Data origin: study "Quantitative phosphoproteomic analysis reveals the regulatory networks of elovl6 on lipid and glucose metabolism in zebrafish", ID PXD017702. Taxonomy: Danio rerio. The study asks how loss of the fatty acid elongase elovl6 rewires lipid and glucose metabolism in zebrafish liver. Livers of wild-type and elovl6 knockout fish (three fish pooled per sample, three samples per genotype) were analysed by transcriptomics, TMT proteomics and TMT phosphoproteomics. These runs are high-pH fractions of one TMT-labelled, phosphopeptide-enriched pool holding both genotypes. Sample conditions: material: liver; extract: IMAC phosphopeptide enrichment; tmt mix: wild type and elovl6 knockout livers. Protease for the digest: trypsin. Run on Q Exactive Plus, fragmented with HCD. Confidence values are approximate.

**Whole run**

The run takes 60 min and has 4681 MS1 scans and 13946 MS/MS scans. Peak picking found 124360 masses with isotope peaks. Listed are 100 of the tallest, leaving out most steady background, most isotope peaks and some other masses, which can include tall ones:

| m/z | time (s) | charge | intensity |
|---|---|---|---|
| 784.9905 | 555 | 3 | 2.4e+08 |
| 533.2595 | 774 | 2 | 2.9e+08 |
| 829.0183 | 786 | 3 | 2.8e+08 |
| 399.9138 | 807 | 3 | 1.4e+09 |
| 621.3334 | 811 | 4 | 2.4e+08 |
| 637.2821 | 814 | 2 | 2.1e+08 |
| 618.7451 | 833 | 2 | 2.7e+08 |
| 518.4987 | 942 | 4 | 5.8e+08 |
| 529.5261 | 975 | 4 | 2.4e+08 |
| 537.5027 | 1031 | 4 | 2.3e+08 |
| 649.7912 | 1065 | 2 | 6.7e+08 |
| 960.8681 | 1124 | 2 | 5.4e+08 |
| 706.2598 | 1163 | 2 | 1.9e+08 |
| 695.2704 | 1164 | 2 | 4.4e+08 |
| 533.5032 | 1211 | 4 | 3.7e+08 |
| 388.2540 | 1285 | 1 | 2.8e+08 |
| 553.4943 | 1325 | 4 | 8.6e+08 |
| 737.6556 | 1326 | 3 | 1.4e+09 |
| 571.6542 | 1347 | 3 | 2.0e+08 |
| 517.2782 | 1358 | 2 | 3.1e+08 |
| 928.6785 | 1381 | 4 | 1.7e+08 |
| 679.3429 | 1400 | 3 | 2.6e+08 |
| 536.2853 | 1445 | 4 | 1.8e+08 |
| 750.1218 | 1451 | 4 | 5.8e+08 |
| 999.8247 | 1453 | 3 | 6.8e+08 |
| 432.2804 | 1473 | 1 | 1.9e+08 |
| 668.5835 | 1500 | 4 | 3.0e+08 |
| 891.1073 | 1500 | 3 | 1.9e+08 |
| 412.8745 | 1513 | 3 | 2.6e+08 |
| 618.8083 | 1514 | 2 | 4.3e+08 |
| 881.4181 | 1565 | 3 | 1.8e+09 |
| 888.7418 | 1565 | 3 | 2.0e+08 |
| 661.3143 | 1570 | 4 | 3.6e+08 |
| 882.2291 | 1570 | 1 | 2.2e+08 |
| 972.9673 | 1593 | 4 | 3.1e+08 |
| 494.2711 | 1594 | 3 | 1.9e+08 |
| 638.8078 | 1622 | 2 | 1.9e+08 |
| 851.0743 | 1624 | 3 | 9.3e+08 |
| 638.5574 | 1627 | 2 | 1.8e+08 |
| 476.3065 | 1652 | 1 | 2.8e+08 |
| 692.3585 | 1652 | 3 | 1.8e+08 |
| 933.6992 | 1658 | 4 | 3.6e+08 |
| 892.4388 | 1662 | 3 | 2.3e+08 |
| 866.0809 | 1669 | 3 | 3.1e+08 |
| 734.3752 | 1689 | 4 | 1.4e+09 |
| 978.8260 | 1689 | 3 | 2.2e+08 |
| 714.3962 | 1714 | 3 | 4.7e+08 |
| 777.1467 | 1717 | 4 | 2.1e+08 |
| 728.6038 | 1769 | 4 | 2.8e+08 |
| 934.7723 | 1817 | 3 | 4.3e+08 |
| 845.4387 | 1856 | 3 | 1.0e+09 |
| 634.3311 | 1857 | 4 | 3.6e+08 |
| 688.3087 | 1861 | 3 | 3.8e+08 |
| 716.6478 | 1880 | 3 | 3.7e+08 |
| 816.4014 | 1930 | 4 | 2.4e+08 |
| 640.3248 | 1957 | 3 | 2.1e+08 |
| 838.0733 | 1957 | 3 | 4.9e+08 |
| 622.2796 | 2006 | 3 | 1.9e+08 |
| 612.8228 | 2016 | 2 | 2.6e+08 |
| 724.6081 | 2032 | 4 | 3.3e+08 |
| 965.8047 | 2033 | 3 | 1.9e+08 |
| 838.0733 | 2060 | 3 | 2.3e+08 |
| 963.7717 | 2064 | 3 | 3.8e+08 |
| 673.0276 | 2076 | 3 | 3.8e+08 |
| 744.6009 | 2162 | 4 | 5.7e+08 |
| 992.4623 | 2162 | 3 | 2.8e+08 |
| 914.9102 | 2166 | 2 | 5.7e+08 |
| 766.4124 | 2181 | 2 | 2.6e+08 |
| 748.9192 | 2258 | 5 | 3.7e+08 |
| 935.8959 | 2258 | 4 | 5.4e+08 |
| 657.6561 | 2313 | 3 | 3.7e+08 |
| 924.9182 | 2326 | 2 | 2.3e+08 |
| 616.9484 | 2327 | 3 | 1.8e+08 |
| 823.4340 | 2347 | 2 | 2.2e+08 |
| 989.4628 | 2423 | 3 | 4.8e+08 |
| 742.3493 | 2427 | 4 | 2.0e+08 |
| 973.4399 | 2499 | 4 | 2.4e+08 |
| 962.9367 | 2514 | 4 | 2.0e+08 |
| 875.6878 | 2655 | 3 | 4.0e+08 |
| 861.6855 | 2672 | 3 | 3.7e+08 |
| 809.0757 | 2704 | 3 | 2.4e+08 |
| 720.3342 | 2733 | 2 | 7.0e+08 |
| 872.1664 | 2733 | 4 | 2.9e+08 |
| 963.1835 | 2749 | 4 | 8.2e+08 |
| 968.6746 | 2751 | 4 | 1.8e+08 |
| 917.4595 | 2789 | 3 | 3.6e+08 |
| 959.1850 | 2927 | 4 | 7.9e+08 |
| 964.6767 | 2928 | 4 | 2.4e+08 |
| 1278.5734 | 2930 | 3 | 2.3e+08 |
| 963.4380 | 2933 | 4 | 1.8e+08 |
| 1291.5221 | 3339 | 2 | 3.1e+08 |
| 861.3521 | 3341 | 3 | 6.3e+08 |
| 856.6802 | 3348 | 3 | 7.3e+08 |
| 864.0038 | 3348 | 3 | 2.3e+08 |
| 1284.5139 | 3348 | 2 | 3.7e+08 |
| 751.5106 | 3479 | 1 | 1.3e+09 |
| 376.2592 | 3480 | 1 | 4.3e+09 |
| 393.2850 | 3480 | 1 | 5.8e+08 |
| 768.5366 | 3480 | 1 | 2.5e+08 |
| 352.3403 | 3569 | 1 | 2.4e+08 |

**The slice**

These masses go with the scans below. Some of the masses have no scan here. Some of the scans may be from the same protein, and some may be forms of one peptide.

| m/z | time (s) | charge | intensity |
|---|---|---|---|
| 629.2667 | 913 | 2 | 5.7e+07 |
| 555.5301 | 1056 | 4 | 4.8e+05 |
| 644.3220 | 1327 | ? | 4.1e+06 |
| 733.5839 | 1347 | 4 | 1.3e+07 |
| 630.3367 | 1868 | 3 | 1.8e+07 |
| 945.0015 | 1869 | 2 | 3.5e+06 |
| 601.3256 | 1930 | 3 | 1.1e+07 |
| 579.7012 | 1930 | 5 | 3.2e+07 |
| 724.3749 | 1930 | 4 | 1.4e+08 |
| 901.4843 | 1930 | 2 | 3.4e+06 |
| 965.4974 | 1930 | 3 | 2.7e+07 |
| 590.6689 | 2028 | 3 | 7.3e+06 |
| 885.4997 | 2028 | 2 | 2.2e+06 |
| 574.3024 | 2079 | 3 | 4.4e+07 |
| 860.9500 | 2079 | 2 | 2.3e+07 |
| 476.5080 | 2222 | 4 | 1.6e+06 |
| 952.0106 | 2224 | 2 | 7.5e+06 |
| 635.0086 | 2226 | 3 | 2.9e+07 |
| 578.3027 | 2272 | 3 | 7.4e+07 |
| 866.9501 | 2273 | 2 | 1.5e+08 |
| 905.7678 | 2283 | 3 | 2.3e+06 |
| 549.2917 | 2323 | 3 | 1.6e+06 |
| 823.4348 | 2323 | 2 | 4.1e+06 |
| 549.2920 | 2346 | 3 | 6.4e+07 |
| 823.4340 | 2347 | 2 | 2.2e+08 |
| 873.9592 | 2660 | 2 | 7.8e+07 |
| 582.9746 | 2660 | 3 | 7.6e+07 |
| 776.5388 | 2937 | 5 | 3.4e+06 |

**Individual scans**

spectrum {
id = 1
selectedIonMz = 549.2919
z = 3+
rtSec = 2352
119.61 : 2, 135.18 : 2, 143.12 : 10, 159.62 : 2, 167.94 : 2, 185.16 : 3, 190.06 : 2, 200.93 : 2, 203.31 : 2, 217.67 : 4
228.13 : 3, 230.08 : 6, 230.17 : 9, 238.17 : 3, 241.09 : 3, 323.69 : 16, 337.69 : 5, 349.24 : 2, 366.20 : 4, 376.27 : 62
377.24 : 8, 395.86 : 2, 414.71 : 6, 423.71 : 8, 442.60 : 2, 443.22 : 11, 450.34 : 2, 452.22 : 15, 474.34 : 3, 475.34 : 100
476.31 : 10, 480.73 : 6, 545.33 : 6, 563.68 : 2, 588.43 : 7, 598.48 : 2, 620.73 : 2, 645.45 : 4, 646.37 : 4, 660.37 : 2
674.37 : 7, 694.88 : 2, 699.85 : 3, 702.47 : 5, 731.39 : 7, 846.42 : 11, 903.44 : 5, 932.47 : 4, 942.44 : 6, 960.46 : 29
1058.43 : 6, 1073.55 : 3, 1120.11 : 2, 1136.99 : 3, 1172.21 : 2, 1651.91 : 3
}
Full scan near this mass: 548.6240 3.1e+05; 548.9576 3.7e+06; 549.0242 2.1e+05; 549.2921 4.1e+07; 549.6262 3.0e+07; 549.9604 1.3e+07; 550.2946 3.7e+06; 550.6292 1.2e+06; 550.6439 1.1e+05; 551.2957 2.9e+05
Peptide call: (+229.16)-FVS(+79.97)EGDGGIVK(+229.16) (confident, 99%)
Peak identities:
475.34	y2
376.27	y1
960.46	b8-H3PO4
846.42	b6-H3PO4
476.31	b2
230.17	intact tag
377.24	b1
674.37	b4-H3PO4
588.43	y3
731.39	b5-H3PO4
230.08	int GDG
1058.43	b8
545.33	b3-H3PO4
702.47	y5
903.44	b7-H3PO4
645.45	y4
1073.55	b9-H3PO4
238.17	y2++
228.13	int GGI
349.24	a1

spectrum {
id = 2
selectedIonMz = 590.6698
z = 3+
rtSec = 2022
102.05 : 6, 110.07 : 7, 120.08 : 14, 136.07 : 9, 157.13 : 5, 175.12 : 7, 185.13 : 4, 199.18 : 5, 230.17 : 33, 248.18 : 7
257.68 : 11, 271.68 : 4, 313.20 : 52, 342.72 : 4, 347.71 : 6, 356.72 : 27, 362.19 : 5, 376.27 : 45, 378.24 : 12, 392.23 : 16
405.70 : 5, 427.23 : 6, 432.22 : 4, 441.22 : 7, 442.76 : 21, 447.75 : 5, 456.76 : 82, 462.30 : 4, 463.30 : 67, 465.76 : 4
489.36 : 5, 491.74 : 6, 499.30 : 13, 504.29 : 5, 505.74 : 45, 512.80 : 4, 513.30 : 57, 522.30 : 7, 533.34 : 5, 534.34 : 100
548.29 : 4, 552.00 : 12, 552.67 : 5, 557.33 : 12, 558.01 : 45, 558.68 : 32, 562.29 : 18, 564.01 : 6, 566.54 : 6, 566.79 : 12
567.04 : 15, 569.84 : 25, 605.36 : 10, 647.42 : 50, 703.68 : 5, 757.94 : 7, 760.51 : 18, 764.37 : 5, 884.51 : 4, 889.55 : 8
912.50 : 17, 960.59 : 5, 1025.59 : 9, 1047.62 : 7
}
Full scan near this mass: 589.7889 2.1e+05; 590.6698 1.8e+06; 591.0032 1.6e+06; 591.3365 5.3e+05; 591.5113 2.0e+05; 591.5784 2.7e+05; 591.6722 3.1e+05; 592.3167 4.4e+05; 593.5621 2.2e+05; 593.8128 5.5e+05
Peptide call: (+229.16)-RGVT(+79.97)SAELLASK(+229.16) (confident, 98%)
Peak identities:
534.34	y3
456.76	b7-H3PO4++
463.30	y2
513.30	b8-H3PO4++
313.20	b4-H3PO4++
647.42	y4
376.27	y1
505.74	b7++
558.01	precursor-H3PO4+++
230.17	intact tag
356.72	b5-H3PO4++
569.84	b9-H3PO4++
760.51	y5
562.29	b8++
912.50	b7-H3PO4
392.23	b6-H3PO4++
605.36	b10-H3PO4++
1025.59	b8-H3PO4
889.55	y6
1047.62	y8
441.22	b6++
102.05	imm(E)
405.70	b5++
157.13	int LA-CO
960.59	y7
362.19	b4++
185.13	int LA
432.22	b6-H2O++
271.68	b3++

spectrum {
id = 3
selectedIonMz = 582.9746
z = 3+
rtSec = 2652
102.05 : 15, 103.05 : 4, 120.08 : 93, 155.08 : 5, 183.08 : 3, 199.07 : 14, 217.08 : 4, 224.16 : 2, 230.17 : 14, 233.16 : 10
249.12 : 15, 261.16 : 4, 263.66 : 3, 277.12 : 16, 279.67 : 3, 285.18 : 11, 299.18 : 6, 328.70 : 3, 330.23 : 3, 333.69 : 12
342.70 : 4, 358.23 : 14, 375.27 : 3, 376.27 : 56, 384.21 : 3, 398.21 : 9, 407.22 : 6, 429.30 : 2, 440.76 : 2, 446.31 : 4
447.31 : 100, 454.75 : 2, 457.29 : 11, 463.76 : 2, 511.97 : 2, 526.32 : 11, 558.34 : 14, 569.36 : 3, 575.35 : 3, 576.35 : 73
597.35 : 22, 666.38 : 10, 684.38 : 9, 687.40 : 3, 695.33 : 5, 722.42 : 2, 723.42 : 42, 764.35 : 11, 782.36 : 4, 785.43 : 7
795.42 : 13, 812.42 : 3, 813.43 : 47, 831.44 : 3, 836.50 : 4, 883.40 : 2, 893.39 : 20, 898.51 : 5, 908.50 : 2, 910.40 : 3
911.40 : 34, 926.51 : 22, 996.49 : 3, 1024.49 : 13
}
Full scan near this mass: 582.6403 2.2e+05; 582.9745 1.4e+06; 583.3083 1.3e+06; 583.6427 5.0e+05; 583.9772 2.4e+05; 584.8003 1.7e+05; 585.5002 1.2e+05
Peptide call: (+229.16)-QVS(+79.97)ASELFEAK(+229.16) (confident, 99%)
Peak identities:
447.31	y2
120.08	imm(F)
576.35	y3
376.27	y1
813.43	b6-H3PO4
723.42	y4
911.40	b6
926.51	b7-H3PO4
597.35	b4-H3PO4
893.39	b6-H2O
277.12	int FE
102.05	imm(E)
249.12	int FE-CO
558.34	y3-H2O
199.07	int SE-H2O
358.23	b1
230.17	intact tag
1024.49	b7
457.29	b2
764.35	b5-H2O
526.32	b3-H3PO4
233.16	int LF-CO
684.38	b5-H3PO4
695.33	b4
836.50	y5
217.08	int SE
261.16	int LF
782.36	b5
279.67	y3-H2O++
330.23	a1
996.49	a7
883.40	a6
224.16	y2++
429.30	a2

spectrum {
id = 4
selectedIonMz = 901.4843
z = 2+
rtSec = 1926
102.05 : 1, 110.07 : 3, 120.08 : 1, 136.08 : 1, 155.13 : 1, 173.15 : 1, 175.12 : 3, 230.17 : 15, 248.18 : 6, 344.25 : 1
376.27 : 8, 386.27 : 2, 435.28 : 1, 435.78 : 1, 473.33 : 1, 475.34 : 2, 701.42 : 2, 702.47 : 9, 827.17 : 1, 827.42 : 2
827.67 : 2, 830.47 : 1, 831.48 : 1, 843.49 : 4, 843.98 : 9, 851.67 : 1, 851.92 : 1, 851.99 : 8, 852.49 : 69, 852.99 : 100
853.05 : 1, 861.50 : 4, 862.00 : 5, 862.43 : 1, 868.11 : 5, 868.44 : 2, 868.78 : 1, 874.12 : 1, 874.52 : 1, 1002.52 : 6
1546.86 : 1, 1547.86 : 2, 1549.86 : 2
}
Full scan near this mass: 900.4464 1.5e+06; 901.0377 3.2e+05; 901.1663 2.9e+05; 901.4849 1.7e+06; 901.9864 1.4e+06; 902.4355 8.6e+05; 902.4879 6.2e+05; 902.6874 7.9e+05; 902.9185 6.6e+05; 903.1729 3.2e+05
Against scan 1, this peptide measures about 156.10 Da heavier. The peaks in common include scan 1's y1, y2 and y5.
Peptide call: (+229.16)-RFVS(+79.97)EGDGGIVK(+229.16) (confident, 99%)
Peak identities:
852.99	precursor-H3PO4++ isotope
852.49	precursor-H3PO4++
230.17	intact tag
702.47	y5
376.27	y1
1002.52	b7-H3PO4
386.27	b1
701.42	b4-H3PO4
475.34	y2
874.52	y7
831.48	b5-H3PO4 isotope
830.47	b5-H3PO4
102.05	imm(E)
120.08	imm(F)

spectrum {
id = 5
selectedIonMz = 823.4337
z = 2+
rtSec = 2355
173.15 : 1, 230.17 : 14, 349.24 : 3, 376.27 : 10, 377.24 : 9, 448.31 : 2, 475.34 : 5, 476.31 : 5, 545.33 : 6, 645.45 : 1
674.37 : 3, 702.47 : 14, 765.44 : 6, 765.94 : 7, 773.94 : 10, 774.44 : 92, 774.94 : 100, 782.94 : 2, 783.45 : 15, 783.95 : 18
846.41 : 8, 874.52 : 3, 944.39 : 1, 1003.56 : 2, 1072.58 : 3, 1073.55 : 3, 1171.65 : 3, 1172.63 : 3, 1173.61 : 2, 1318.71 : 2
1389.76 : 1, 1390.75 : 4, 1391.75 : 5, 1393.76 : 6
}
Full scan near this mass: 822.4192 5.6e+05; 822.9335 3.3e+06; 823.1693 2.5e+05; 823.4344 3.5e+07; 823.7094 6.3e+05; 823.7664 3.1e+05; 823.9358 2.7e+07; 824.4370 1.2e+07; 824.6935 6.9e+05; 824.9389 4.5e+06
Same neutral mass as scan 1, in a different charge state and at about the same time. Shared peaks include that scan's b1, b2, y1, y2, y4 and y5.
Peptide call: (+229.16)-FVS(+79.97)EGDGGIVK(+229.16) (confident, 99%)
Peak identities:
774.94	precursor-H3PO4++ isotope
774.44	precursor-H3PO4++
230.17	intact tag
702.47	y5
376.27	y1
377.24	b1
846.41	b6-H3PO4
545.33	b3-H3PO4
476.31	b2
475.34	y2
1171.65	y10-H3PO4
349.24	a1
1072.58	y9-H3PO4
874.52	y7
674.37	b4-H3PO4
1003.56	y8
448.31	a2
944.39	b6
645.45	y4

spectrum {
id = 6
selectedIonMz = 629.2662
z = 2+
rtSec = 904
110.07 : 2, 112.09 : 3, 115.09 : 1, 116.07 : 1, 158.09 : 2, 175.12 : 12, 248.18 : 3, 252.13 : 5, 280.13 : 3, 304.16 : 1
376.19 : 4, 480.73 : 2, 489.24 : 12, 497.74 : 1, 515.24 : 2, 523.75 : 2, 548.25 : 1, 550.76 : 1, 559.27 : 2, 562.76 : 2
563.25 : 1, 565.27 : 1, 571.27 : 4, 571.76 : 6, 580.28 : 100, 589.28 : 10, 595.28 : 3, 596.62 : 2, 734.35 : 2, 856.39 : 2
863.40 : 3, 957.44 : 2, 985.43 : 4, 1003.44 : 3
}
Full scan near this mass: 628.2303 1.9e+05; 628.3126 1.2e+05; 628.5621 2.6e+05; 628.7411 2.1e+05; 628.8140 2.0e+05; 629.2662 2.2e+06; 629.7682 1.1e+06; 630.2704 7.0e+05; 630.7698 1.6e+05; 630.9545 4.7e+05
Peptide call: none found

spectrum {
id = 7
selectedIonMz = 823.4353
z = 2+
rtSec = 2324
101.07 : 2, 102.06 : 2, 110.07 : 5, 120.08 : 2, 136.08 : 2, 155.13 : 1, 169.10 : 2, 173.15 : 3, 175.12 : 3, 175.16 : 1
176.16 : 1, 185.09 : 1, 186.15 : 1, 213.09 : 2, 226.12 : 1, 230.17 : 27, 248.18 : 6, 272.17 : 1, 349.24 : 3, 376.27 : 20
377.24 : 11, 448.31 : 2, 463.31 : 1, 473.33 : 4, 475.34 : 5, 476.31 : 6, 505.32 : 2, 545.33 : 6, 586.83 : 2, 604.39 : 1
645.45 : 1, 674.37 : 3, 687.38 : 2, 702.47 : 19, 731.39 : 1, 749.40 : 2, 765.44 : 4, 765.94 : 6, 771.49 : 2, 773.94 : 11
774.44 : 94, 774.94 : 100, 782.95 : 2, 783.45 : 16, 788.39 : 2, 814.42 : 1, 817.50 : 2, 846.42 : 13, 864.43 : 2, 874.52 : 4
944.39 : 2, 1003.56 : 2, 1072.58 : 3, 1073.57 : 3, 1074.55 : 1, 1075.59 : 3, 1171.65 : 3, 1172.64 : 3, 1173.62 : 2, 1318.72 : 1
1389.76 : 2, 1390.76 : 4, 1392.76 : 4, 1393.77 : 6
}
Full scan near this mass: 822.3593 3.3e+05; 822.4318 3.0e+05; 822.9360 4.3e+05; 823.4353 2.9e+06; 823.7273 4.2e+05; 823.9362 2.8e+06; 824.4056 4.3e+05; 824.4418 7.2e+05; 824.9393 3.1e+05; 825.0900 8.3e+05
The same neutral mass as scan 1, in a different charge state and at about the same time. Shared peaks include that scan's b1, b2, y1, y2, y4 and y5.
Peptide call: (+229.16)-FVS(+79.97)EGDGGIVK(+229.16) (confident, 99%)
Peak identities:
774.94	precursor-H3PO4++ isotope
774.44	precursor-H3PO4++
230.17	intact tag
376.27	y1
702.47	y5
846.42	b6-H3PO4
377.24	b1
476.31	b2
545.33	b3-H3PO4
475.34	y2
874.52	y7
674.37	b4-H3PO4
349.24	a1
1072.58	y9-H3PO4
1171.65	y10-H3PO4
102.06	imm(E)
817.50	y6
120.08	imm(F)
448.31	a2
944.39	b6
1003.56	y8
731.39	b5-H3PO4
814.42	precursor-H2O++
645.45	y4

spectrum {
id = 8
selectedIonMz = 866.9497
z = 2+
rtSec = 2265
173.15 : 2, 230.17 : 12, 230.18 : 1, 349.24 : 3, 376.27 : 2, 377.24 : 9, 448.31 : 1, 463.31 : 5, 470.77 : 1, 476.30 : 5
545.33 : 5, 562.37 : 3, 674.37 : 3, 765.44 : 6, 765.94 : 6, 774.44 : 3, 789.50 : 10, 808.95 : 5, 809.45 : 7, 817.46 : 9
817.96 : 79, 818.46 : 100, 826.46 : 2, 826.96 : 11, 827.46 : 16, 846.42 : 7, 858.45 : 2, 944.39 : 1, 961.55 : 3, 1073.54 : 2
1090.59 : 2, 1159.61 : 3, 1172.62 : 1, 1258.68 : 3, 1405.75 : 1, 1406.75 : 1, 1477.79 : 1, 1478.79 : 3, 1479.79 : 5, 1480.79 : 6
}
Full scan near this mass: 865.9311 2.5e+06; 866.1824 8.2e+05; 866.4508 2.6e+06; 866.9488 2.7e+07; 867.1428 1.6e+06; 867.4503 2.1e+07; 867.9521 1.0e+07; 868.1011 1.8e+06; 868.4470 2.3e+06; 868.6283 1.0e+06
Against scan 7, this peptide measures about 87.03 Da heavier. Shared peaks include that scan's b1, b2 and b6. Shifted by that mass: that scan's y1 to 463.31 (y2 here), y2 to 562.37 (y3 here), y5 to 789.50 (y6 here), y7 to 961.55 (y8 here), y8 to 1090.59 (y9 here).
Peptide call: (+229.16)-FVS(+79.97)EGDGGIVK(+229.16)S (confident, 99%)
Peak identities:
818.46	precursor-H3PO4++ isotope
817.96	precursor-H3PO4++
230.17	intact tag
789.50	y6
377.24	b1
846.42	b6-H3PO4
765.94	b11-H3PO4++ isotope
765.44	b11-H3PO4++
476.30	b2
463.31	y2
545.33	b3-H3PO4
562.37	y3
349.24	a1
1159.61	y10-H3PO4
674.37	b4-H3PO4
1258.68	y11-H3PO4
961.55	y8
1090.59	y9
1073.54	b9-H3PO4
944.39	b6
1172.62	b10-H3PO4
448.31	a2

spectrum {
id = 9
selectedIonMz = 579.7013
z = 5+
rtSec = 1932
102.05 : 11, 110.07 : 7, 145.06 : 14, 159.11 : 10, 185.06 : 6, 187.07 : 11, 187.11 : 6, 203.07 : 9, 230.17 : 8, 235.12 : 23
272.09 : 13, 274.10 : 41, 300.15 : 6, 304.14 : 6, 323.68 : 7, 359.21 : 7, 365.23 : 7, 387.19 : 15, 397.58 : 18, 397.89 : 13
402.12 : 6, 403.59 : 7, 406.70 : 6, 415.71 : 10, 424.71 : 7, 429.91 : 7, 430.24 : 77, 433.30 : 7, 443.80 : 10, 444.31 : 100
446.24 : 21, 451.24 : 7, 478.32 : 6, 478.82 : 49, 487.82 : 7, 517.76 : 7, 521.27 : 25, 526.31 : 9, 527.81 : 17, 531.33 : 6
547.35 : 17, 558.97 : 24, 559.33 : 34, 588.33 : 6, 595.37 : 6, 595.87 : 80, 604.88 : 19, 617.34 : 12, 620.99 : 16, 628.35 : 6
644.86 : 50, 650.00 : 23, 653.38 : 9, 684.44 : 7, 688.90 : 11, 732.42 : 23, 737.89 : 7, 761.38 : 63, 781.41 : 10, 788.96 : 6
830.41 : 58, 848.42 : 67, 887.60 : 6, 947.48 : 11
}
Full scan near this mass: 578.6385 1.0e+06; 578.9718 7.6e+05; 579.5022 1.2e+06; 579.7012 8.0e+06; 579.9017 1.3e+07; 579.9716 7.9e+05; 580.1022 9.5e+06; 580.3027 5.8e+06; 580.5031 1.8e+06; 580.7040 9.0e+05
Peptide call: (+229.16)-ESLSDSVSGELSADPHS(+79.97)PK(+229.16)GK(+229.16) (confident, 99%)
Peak identities:
444.31	y4++
595.87	y7-H3PO4++
430.24	y7+++
848.42	b6
761.38	b5
830.41	b6-H2O
644.86	y7++
478.82	y5-H3PO4++
274.10	int SGE
559.33	b3
521.27	y10+++
558.97	y11+++
650.00	y14+++
235.12	int PH
732.42	y10-H3PO4++
446.24	b2
527.81	y5++
547.35	y6-H3PO4++
620.99	y13+++
387.19	int SGEL
145.06	int SG
397.89	y6+++
102.05	imm(E)
187.07	int GE
688.90	y9-H3PO4++
947.48	b7
781.41	y10++
159.11	int SV-CO
653.38	y8-H3PO4++
203.07	int SD
230.17	intact tag
110.07	imm(H)
433.30	y2
737.89	y9++
359.21	b1
628.35	b4-H2O
788.96	y11-H3PO4++
531.33	a3
887.60	y4
185.06	int SD-H2O
402.12	int PHS(+79.97)
187.11	int SV
300.15	int GEL

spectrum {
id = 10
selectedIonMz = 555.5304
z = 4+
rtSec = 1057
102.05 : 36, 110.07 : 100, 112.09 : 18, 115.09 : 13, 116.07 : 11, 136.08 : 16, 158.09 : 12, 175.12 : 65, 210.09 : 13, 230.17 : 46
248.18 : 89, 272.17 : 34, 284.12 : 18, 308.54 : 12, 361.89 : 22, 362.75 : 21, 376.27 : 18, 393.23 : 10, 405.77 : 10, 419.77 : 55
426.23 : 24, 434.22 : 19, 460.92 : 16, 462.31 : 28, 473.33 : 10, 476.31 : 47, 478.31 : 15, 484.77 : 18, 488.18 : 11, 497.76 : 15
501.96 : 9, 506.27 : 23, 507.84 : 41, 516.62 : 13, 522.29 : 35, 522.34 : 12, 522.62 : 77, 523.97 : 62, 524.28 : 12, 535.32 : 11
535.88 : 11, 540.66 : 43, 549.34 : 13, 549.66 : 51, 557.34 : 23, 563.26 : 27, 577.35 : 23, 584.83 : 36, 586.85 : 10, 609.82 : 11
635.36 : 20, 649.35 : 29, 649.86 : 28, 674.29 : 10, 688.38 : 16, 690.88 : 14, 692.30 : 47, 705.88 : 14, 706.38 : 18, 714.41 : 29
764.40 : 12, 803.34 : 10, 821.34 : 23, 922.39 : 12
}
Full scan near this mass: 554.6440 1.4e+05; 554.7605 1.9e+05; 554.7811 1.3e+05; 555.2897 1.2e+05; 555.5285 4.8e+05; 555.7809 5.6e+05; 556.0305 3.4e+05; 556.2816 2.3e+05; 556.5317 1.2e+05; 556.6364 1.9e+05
Peptide call: (+229.16)-K(+229.16)HNLC(+57.02)GETEEEQMR (confident, 99%)
Peak identities:
110.07	imm(H)
175.12	y1
419.77	b3++
476.31	b4++
692.30	y5
230.17	intact tag
584.83	b6++
102.05	imm(E)
649.35	b7++
563.26	y4
821.34	y6
362.75	b2++
434.22	y3
112.09	imm(R-NH3)
690.88	b8-H2O++
922.39	y7
764.40	b9++
158.09	y1-NH3
803.34	y6-H2O
674.29	y5-H2O

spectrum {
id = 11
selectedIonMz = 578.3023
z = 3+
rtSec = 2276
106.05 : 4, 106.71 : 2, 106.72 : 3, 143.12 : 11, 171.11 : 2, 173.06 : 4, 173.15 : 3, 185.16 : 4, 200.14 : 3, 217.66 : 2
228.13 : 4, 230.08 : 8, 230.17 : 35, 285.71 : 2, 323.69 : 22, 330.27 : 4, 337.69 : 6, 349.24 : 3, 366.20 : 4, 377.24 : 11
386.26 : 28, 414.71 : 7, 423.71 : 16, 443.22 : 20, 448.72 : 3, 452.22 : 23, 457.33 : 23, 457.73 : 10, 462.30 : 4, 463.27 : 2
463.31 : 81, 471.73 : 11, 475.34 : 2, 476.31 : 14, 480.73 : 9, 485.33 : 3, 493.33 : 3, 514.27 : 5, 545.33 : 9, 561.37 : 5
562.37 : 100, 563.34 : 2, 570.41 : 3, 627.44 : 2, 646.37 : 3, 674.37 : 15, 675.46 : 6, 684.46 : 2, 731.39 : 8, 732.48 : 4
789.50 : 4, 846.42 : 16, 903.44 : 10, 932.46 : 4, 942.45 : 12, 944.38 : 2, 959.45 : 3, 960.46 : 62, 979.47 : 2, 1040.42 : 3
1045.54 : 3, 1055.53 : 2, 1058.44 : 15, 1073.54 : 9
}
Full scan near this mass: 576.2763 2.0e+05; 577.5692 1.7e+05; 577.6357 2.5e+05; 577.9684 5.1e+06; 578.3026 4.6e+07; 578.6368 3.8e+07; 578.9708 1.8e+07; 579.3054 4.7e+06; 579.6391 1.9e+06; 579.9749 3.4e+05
Same neutral mass as scan 8, in a different charge state and at about the same time. The peaks in common include that scan's b1, b2, y2, y3 and y6.
Peptide call: (+229.16)-FVS(+79.97)EGDGGIVK(+229.16)S (confident, 99%)
Peak identities:
562.37	y3
463.31	y2
960.46	b8-H3PO4
230.17	intact tag
457.33	int VK(+229.16)
846.42	b6-H3PO4
1058.44	b8
674.37	b4-H3PO4
476.31	b2
377.24	b1
143.12	int GI-CO
903.44	b7-H3PO4
1073.54	b9-H3PO4
545.33	b3-H3PO4
230.08	int GDG
731.39	b5-H3PO4
675.46	y4
106.05	y1
173.06	int GD
789.50	y6
228.13	int GGI
732.48	y5
570.41	int IVK(+229.16)
349.24	a1
1040.42	b8-H2O
627.44	int GIVK(+229.16)
171.11	int GI

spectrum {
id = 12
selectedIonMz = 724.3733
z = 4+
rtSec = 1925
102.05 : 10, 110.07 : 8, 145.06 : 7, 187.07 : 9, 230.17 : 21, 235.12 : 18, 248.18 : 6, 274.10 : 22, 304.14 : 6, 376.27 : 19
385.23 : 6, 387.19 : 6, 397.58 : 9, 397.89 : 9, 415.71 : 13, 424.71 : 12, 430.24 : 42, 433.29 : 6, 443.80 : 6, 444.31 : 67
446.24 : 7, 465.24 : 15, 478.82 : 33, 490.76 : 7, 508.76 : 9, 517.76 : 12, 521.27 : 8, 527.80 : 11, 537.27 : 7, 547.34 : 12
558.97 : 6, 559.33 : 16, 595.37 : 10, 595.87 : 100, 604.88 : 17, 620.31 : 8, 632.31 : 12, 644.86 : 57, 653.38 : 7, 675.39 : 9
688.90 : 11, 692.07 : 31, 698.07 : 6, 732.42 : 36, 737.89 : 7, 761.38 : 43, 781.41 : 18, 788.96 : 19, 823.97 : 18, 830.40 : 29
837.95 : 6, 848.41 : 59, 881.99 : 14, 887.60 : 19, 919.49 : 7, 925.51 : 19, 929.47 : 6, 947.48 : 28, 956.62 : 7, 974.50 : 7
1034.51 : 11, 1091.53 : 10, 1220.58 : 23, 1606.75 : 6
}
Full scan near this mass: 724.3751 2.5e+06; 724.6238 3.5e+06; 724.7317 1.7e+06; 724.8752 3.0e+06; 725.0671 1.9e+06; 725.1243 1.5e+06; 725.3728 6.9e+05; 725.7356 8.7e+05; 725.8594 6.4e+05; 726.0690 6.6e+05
Same neutral mass as scan 9, at another charge and at about the same time. Shared peaks include scan 9's y5++, y6+++, y7++, y7+++, y9++, y10++, y10+++ and y11+++.
Peptide call: (+229.16)-ESLSDSVSGELSADPHS(+79.97)PK(+229.16)GK(+229.16) (confident, 99%)
Peak identities:
595.87	y7-H3PO4++
444.31	y4++
848.41	b6
644.86	y7++
761.38	b5
430.24	y7+++
732.42	y10-H3PO4++
478.82	y5-H3PO4++
830.40	b6-H2O
947.48	b7
1220.58	b10
274.10	int SGE
230.17	intact tag
925.51	y14-H3PO4++
376.27	y1
887.60	y4
788.96	y11-H3PO4++
235.12	int PH
781.41	y10++
559.33	b3
881.99	y13-H3PO4++
547.34	y6-H3PO4++
688.90	y9-H3PO4++
1034.51	b8
527.80	y5++
102.05	imm(E)
1091.53	b9
397.89	y6+++
187.07	int GE
110.07	imm(H)
521.27	y10+++
653.38	y8-H3PO4++
956.62	y5-H3PO4
974.50	y14++
145.06	int SG
919.49	a7
737.89	y9++
446.24	b2
837.95	y11++
558.97	y11+++
433.29	y2
929.47	b7-H2O
387.19	int SGEL
1606.75	b14

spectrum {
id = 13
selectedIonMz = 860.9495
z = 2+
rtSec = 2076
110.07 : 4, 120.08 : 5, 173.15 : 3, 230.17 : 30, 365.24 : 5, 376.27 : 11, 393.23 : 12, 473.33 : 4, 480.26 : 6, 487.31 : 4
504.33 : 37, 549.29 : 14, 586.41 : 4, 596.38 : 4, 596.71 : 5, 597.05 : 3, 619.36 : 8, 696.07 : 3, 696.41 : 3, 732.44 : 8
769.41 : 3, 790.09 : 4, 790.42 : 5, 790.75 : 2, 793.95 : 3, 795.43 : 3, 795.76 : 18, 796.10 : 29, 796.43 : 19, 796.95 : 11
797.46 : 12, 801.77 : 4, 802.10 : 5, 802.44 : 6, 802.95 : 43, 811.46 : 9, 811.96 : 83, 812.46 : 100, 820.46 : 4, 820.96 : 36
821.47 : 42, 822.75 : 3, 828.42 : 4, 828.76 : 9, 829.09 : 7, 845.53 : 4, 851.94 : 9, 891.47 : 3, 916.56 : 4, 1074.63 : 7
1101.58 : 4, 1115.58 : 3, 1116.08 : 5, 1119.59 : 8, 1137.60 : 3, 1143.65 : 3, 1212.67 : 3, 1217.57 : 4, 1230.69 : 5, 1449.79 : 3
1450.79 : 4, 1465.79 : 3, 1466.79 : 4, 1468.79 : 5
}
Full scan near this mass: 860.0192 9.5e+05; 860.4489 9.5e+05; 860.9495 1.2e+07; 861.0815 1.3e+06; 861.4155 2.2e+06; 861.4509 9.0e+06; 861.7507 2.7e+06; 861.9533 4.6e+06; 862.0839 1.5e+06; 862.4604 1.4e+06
Peptide call: (+229.16)-YSS(+79.97)GTAIIDQK(+229.16) (confident, 99%)
Peak identities:
812.46	precursor-H3PO4++ isotope
811.96	precursor-H3PO4++
504.33	y2
230.17	intact tag
549.29	b3-H3PO4
393.23	b1
376.27	y1
851.94	precursor-H2O++
619.36	y3
1119.59	b9-H3PO4
732.44	y4
1074.63	y8
480.26	b2
1230.69	y10-H3PO4
365.24	a1
1217.57	b9
487.31	y2-NH3
845.53	y5
916.56	y6
891.47	b7-H3PO4
1143.65	y9-H3PO4

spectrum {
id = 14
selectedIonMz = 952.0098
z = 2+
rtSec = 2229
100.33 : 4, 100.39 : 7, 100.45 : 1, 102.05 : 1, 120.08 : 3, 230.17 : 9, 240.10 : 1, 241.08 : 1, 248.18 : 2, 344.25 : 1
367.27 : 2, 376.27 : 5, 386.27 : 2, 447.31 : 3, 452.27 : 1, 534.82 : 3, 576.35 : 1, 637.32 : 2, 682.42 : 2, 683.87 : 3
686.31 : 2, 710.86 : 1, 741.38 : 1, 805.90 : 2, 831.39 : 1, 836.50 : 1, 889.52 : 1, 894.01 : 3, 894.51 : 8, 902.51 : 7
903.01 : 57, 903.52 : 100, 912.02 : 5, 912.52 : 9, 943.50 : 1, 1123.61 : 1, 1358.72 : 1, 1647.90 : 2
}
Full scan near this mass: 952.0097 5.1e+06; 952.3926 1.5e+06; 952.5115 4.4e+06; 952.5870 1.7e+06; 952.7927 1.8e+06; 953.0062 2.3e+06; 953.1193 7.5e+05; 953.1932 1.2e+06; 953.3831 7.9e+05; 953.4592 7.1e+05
Against scan 3, the neutral mass is about 156.10 Da heavier. Shared peaks include that scan's y1, y2, y3 and y5.
Peptide call: (+229.16)-RQVS(+79.97)ASELFEAK(+229.16) (probable, 95%)
Peak identities:
903.52	precursor-H3PO4++ isotope
903.01	precursor-H3PO4++
230.17	intact tag
376.27	y1
447.31	y2
120.08	imm(F)
682.42	b4-H3PO4
386.27	b1
1123.61	y8
836.50	y5
102.05	imm(E)
943.50	precursor-NH3++
1358.72	b10-H3PO4
576.35	y3

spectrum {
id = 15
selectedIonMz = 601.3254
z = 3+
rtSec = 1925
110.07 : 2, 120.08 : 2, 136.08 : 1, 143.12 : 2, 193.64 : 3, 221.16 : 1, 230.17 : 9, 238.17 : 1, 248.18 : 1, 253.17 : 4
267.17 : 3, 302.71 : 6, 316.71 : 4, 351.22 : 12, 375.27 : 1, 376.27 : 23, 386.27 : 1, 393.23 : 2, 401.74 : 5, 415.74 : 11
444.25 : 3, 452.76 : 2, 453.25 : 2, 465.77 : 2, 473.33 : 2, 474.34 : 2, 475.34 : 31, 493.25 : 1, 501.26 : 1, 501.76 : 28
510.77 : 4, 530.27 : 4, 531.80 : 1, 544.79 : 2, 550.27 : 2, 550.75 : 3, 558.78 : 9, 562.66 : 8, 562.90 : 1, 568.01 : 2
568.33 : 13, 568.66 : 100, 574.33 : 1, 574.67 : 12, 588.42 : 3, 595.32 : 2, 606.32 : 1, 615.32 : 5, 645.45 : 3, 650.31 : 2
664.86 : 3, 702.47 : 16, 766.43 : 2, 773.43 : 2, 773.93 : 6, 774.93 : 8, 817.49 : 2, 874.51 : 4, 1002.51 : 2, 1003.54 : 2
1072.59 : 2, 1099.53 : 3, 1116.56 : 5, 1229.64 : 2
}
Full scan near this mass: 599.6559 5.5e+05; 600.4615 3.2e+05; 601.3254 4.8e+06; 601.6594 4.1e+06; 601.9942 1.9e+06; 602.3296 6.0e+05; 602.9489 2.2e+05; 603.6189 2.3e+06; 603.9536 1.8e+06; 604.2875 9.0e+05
Same neutral mass as scan 4, at another charge and at about the same time. The peaks in common include that scan's b1, y1, y2, y5 and y7.
Peptide call: (+229.16)-RFVS(+79.97)EGDGGIVK(+229.16) (confident, 99%)
Peak identities:
568.66	precursor-H3PO4+++
475.34	y2
501.76	b7-H3PO4++
376.27	y1
702.47	y5
351.22	b4-H3PO4++
415.74	b5-H3PO4++
558.78	b9-H3PO4++
230.17	intact tag
615.32	b10-H3PO4++
1116.56	b9-H3PO4
530.27	b8-H3PO4++
316.71	b3++
874.51	y7
444.25	b6-H3PO4++
193.64	b1++
550.75	b7++
588.42	y3
645.45	y4
267.17	b2++
664.86	b11-H3PO4++
1002.51	b7-H3PO4
817.49	y6
595.32	precursor-H2O+++
1072.59	y9-H3PO4
1229.64	b10-H3PO4
120.08	imm(F)
386.27	b1
238.17	y2++

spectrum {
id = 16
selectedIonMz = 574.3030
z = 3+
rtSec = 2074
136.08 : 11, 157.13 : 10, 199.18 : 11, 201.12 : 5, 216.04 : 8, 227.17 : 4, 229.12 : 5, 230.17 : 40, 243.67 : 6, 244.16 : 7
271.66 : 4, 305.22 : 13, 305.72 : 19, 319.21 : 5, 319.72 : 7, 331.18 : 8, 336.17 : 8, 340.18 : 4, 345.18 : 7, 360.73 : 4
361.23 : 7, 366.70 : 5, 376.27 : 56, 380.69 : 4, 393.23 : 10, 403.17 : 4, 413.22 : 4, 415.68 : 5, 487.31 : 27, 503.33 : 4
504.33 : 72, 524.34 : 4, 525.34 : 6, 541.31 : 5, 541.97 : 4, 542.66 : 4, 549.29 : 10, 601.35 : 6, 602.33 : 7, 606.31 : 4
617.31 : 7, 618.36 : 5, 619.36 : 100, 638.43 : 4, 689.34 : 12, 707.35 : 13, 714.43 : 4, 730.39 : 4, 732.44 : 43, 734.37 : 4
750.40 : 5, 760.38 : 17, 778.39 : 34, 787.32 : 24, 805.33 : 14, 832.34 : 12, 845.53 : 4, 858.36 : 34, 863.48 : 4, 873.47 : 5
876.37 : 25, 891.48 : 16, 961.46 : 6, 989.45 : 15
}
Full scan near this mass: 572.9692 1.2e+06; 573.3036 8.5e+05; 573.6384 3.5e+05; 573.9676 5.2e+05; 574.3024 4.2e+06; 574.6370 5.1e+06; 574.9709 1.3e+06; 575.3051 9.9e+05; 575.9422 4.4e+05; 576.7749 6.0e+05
The same neutral mass as scan 13, in a different charge state and at about the same time. A modification may sit on another residue here, which would move the fragments between the two sites. The peaks in common include scan 13's b1, y1, y2, y3, y4 and y5.
Peptide call: (+229.16)-YS(+79.97)SGTAIIDQK(+229.16) (possible, 55%); else (+229.16)-YSS(+79.97)GTAIIDQK(+229.16) (possible, 45%)
Peak identities for the leading candidate:
619.36	y3
504.33	y2
376.27	y1
732.44	y4
230.17	intact tag
778.39	b6-H3PO4
858.36	b6-H2O
487.31	y2-NH3
876.37	b6
787.32	b5-H2O
891.48	b7-H3PO4
989.45	b7
805.33	b5
707.35	b5-H3PO4
199.18	int II-CO
136.08	imm(Y)
393.23	b1
549.29	b3-H3PO4
244.16	y2-NH3++
602.33	y3-NH3
601.35	y3-H2O
961.46	a7
229.12	int ID
201.12	int ID-CO
714.43	y4-H2O
845.53	y5
606.31	b4-H3PO4
227.17	int II

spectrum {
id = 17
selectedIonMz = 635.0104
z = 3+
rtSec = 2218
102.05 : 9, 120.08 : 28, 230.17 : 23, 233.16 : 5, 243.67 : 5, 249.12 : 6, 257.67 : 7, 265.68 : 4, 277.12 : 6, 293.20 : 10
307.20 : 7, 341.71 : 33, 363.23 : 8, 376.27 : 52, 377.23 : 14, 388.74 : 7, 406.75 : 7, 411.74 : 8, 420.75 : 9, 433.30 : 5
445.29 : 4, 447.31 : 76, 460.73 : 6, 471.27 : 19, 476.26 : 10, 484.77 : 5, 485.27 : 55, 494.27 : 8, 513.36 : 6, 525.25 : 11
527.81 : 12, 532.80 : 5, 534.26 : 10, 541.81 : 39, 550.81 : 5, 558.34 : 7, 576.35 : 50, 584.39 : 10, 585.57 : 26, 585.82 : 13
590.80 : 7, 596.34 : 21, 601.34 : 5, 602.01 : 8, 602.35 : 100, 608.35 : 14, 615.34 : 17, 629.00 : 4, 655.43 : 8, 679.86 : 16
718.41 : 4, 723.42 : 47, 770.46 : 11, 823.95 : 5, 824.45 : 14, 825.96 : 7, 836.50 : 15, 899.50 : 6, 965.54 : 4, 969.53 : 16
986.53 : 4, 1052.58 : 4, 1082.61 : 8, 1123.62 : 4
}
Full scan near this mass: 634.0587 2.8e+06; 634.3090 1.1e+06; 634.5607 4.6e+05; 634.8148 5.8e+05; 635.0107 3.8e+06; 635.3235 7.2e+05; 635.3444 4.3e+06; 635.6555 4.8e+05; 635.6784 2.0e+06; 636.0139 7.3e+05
Same neutral mass as scan 14, at another charge and at about the same time. The peaks in common include scan 14's y1, y2, y3, y5 and y8.
Peptide call: (+229.16)-RQVS(+79.97)ASELFEAK(+229.16) (confident, 99%)
Peak identities:
602.35	precursor-H3PO4+++
447.31	y2
485.27	b7-H3PO4++
376.27	y1
576.35	y3
723.42	y4
541.81	b8-H3PO4++
341.71	b4-H3PO4++
120.08	imm(F)
230.17	intact tag
615.34	b9-H3PO4++
679.86	b10-H3PO4++
969.53	b7-H3PO4
836.50	y5
377.23	b5-H3PO4++
525.25	b7-H2O++
534.26	b7++
102.05	imm(E)
420.75	b6-H3PO4++
1082.61	b8-H3PO4
257.67	b2++
558.34	y3-H2O
590.80	b8++
307.20	b3++
277.12	int FE
460.73	b6-H2O++
249.12	int FE-CO
1123.62	y8
1052.58	y7
965.54	y6
629.00	precursor-H2O+++

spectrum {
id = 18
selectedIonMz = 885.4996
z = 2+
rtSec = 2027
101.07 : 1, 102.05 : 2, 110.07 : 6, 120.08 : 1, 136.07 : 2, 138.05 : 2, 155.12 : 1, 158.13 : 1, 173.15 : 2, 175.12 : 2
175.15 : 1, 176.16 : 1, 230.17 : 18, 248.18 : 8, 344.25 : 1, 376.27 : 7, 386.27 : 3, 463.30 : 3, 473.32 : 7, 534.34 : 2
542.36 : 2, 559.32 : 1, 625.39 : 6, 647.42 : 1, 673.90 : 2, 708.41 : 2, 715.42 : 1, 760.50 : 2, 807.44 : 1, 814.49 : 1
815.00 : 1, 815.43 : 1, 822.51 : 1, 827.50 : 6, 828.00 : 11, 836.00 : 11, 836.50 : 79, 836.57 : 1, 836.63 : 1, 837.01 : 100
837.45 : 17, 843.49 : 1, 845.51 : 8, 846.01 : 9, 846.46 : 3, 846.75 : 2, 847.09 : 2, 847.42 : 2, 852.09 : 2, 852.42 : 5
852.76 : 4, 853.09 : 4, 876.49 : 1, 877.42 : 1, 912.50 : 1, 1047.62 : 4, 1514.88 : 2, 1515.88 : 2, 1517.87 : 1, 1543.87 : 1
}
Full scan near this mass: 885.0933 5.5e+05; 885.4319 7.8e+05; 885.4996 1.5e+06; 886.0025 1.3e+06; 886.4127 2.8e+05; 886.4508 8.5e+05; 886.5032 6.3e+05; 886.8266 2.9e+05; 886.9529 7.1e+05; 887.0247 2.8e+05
The same neutral mass as scan 2, in a different charge state and at about the same time. Recurring here: that scan's y1, y2, y3, y4, y5 and y8.
Peptide call: (+229.16)-RGVT(+79.97)SAELLASK(+229.16) (probable, 95%); else (+229.16)-RGVTS(+79.97)AELLASK(+229.16) (unlikely, 5%)
Peak identities for the leading candidate:
837.01	precursor-H3PO4++ isotope
836.50	precursor-H3PO4++
230.17	intact tag
376.27	y1
625.39	b4-H3PO4
1047.62	y8
463.30	y2
386.27	b1
534.34	y3
102.05	imm(E)
760.50	y5
542.36	b3
647.42	y4
912.50	b7-H3PO4
876.49	precursor-H2O++

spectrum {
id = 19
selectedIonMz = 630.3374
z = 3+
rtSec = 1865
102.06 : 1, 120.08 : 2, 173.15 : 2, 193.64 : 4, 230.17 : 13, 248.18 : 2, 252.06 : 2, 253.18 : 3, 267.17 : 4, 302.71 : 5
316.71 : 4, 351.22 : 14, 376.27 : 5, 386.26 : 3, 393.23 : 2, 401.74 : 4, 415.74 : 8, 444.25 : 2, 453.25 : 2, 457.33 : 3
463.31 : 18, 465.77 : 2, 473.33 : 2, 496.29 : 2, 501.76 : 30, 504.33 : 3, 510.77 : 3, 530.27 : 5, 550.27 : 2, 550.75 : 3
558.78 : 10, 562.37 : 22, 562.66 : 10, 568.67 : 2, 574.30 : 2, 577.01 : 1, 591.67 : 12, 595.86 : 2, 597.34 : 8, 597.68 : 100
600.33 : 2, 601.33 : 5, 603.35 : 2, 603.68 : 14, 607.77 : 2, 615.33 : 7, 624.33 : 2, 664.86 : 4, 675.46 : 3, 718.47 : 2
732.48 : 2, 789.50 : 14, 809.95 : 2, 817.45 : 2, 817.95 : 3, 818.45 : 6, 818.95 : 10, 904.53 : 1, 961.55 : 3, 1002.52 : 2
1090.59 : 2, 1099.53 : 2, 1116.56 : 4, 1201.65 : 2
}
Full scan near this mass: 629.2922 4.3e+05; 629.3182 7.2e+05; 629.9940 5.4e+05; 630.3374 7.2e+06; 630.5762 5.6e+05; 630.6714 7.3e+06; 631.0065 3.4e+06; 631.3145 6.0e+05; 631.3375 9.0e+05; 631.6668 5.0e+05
Relative to scan 15, the neutral mass is about 87.04 Da heavier. Shared peaks include that scan's b1++, b2++, b3++ and b7++. Moved by the same mass: that scan's y1 to 463.31 (y2 here), y2 to 562.37 (y3 here), y3 to 675.46 (y4 here), y4 to 732.48 (y5 here), y5 to 789.50 (y6 here).
Peptide call: (+229.16)-RFVS(+79.97)EGDGGIVK(+229.16)S (confident, 99%)
Peak identities:
597.68	precursor-H3PO4+++
501.76	b7-H3PO4++
562.37	y3
463.31	y2
789.50	y6
351.22	b4-H3PO4++
230.17	intact tag
558.78	b9-H3PO4++
415.74	b5-H3PO4++
615.33	b10-H3PO4++
530.27	b8-H3PO4++
1116.56	b9-H3PO4
664.86	b11-H3PO4++
193.64	b1++
267.17	b2++
316.71	b3++
550.75	b7++
961.55	y8
457.33	int VK(+229.16)
675.46	y4
732.48	y5
444.25	b6-H3PO4++
1002.52	b7-H3PO4
120.08	imm(F)
624.33	precursor-H2O+++
607.77	b9++
1090.59	y9
102.06	imm(E)
904.53	y7

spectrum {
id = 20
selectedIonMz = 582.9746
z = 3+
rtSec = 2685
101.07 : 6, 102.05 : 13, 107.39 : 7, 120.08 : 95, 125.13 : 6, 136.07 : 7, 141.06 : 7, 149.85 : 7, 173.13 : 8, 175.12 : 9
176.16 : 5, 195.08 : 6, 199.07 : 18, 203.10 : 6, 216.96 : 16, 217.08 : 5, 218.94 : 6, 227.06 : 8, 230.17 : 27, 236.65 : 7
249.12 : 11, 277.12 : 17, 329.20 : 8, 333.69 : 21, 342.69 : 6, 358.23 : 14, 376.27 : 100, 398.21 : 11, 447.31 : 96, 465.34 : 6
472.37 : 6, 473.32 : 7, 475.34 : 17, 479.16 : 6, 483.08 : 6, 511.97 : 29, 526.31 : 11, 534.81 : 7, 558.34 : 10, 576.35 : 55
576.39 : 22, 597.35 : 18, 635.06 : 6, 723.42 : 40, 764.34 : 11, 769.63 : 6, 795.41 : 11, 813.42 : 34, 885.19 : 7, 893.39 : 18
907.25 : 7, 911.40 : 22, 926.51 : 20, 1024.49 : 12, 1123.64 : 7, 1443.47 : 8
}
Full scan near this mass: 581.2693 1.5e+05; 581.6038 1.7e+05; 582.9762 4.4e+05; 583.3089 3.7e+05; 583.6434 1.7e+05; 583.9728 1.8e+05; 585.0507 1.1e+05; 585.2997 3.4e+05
Same precursor as scan 3. Shared peaks include that scan's b1, b6, b7, y1, y2, y3 and y4.
Peptide call: (+229.16)-QVS(+79.97)ASELFEAK(+229.16) (confident, 99%)
Peak identities:
376.27	y1
447.31	y2
120.08	imm(F)
576.35	y3
723.42	y4
813.42	b6-H3PO4
230.17	intact tag
911.40	b6
926.51	b7-H3PO4
893.39	b6-H2O
597.35	b4-H3PO4
199.07	int SE-H2O
277.12	int FE
358.23	b1
102.05	imm(E)
1024.49	b7
249.12	int FE-CO
526.31	b3-H3PO4
764.34	b5-H2O
558.34	y3-H2O
101.07	imm(Q)
217.08	int SE

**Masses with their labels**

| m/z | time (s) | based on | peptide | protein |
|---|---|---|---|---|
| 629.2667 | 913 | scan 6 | unlabelled | - |
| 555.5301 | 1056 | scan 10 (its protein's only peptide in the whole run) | (+229.16)-K(+229.16)HNLC(+57.02)GETEEEQMR | gstm.1 (rests on one peptide) |
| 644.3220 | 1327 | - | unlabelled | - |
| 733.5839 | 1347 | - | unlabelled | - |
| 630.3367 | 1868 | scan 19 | (+229.16)-RFVS(+79.97)EGDGGIVK(+229.16)S | pdcd4a |
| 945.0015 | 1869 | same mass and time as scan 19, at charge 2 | (+229.16)-RFVS(+79.97)EGDGGIVK(+229.16)S | pdcd4a |
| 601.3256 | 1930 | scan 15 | (+229.16)-RFVS(+79.97)EGDGGIVK(+229.16) | pdcd4a |
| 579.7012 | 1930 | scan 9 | (+229.16)-ESLSDSVSGELSADPHS(+79.97)PK(+229.16)GK(+229.16) | pdcd4a |
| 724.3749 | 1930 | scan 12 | (+229.16)-ESLSDSVSGELSADPHS(+79.97)PK(+229.16)GK(+229.16) | pdcd4a |
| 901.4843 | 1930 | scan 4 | (+229.16)-RFVS(+79.97)EGDGGIVK(+229.16) | pdcd4a |
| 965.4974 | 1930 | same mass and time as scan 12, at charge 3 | (+229.16)-ESLSDSVSGELSADPHS(+79.97)PK(+229.16)GK(+229.16) | pdcd4a |
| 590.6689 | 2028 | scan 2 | (+229.16)-RGVT(+79.97)SAELLASK(+229.16) | eppk1 |
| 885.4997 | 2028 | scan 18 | (+229.16)-RGVT(+79.97)SAELLASK(+229.16) (site uncertain) | eppk1 |
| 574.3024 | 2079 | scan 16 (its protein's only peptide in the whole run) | (+229.16)-YS(+79.97)SGTAIIDQK(+229.16) (site uncertain) | trappc10 (rests on one peptide) |
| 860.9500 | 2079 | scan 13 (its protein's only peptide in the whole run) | (+229.16)-YSS(+79.97)GTAIIDQK(+229.16) | trappc10 (rests on one peptide) |
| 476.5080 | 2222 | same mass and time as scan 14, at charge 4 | (+229.16)-RQVS(+79.97)ASELFEAK(+229.16) | eppk1 |
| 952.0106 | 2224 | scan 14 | (+229.16)-RQVS(+79.97)ASELFEAK(+229.16) | eppk1 |
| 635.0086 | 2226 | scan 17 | (+229.16)-RQVS(+79.97)ASELFEAK(+229.16) | eppk1 |
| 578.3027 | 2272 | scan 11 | (+229.16)-FVS(+79.97)EGDGGIVK(+229.16)S | pdcd4a |
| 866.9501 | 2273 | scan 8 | (+229.16)-FVS(+79.97)EGDGGIVK(+229.16)S | pdcd4a |
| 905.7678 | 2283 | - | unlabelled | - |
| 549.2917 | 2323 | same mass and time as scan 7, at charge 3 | (+229.16)-FVS(+79.97)EGDGGIVK(+229.16) | pdcd4a |
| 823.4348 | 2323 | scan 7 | (+229.16)-FVS(+79.97)EGDGGIVK(+229.16) | pdcd4a |
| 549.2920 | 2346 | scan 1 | (+229.16)-FVS(+79.97)EGDGGIVK(+229.16) | pdcd4a |
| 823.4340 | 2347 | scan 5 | (+229.16)-FVS(+79.97)EGDGGIVK(+229.16) | pdcd4a |
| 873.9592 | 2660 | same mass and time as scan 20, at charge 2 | (+229.16)-QVS(+79.97)ASELFEAK(+229.16) | eppk1 |
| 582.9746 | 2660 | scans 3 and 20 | (+229.16)-QVS(+79.97)ASELFEAK(+229.16) | eppk1 |
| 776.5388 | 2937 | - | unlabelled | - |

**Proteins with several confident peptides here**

- Scans 1, 4, 5, 7, 8, 9, 11, 12, 15 and 19: 5 peptides of Programmed cell death protein 4 (pdcd4a, F1QBM2). These scans cover residues 76-96 and 455-467 of its 467 residues.
- Scans 2, 3, 14, 17, 18 and 20: 3 peptides of Epiplakin isoform X1 (eppk1, A0AC58HX54). These scans cover residues 203-214 and 1512-1523 of its 5476 residues.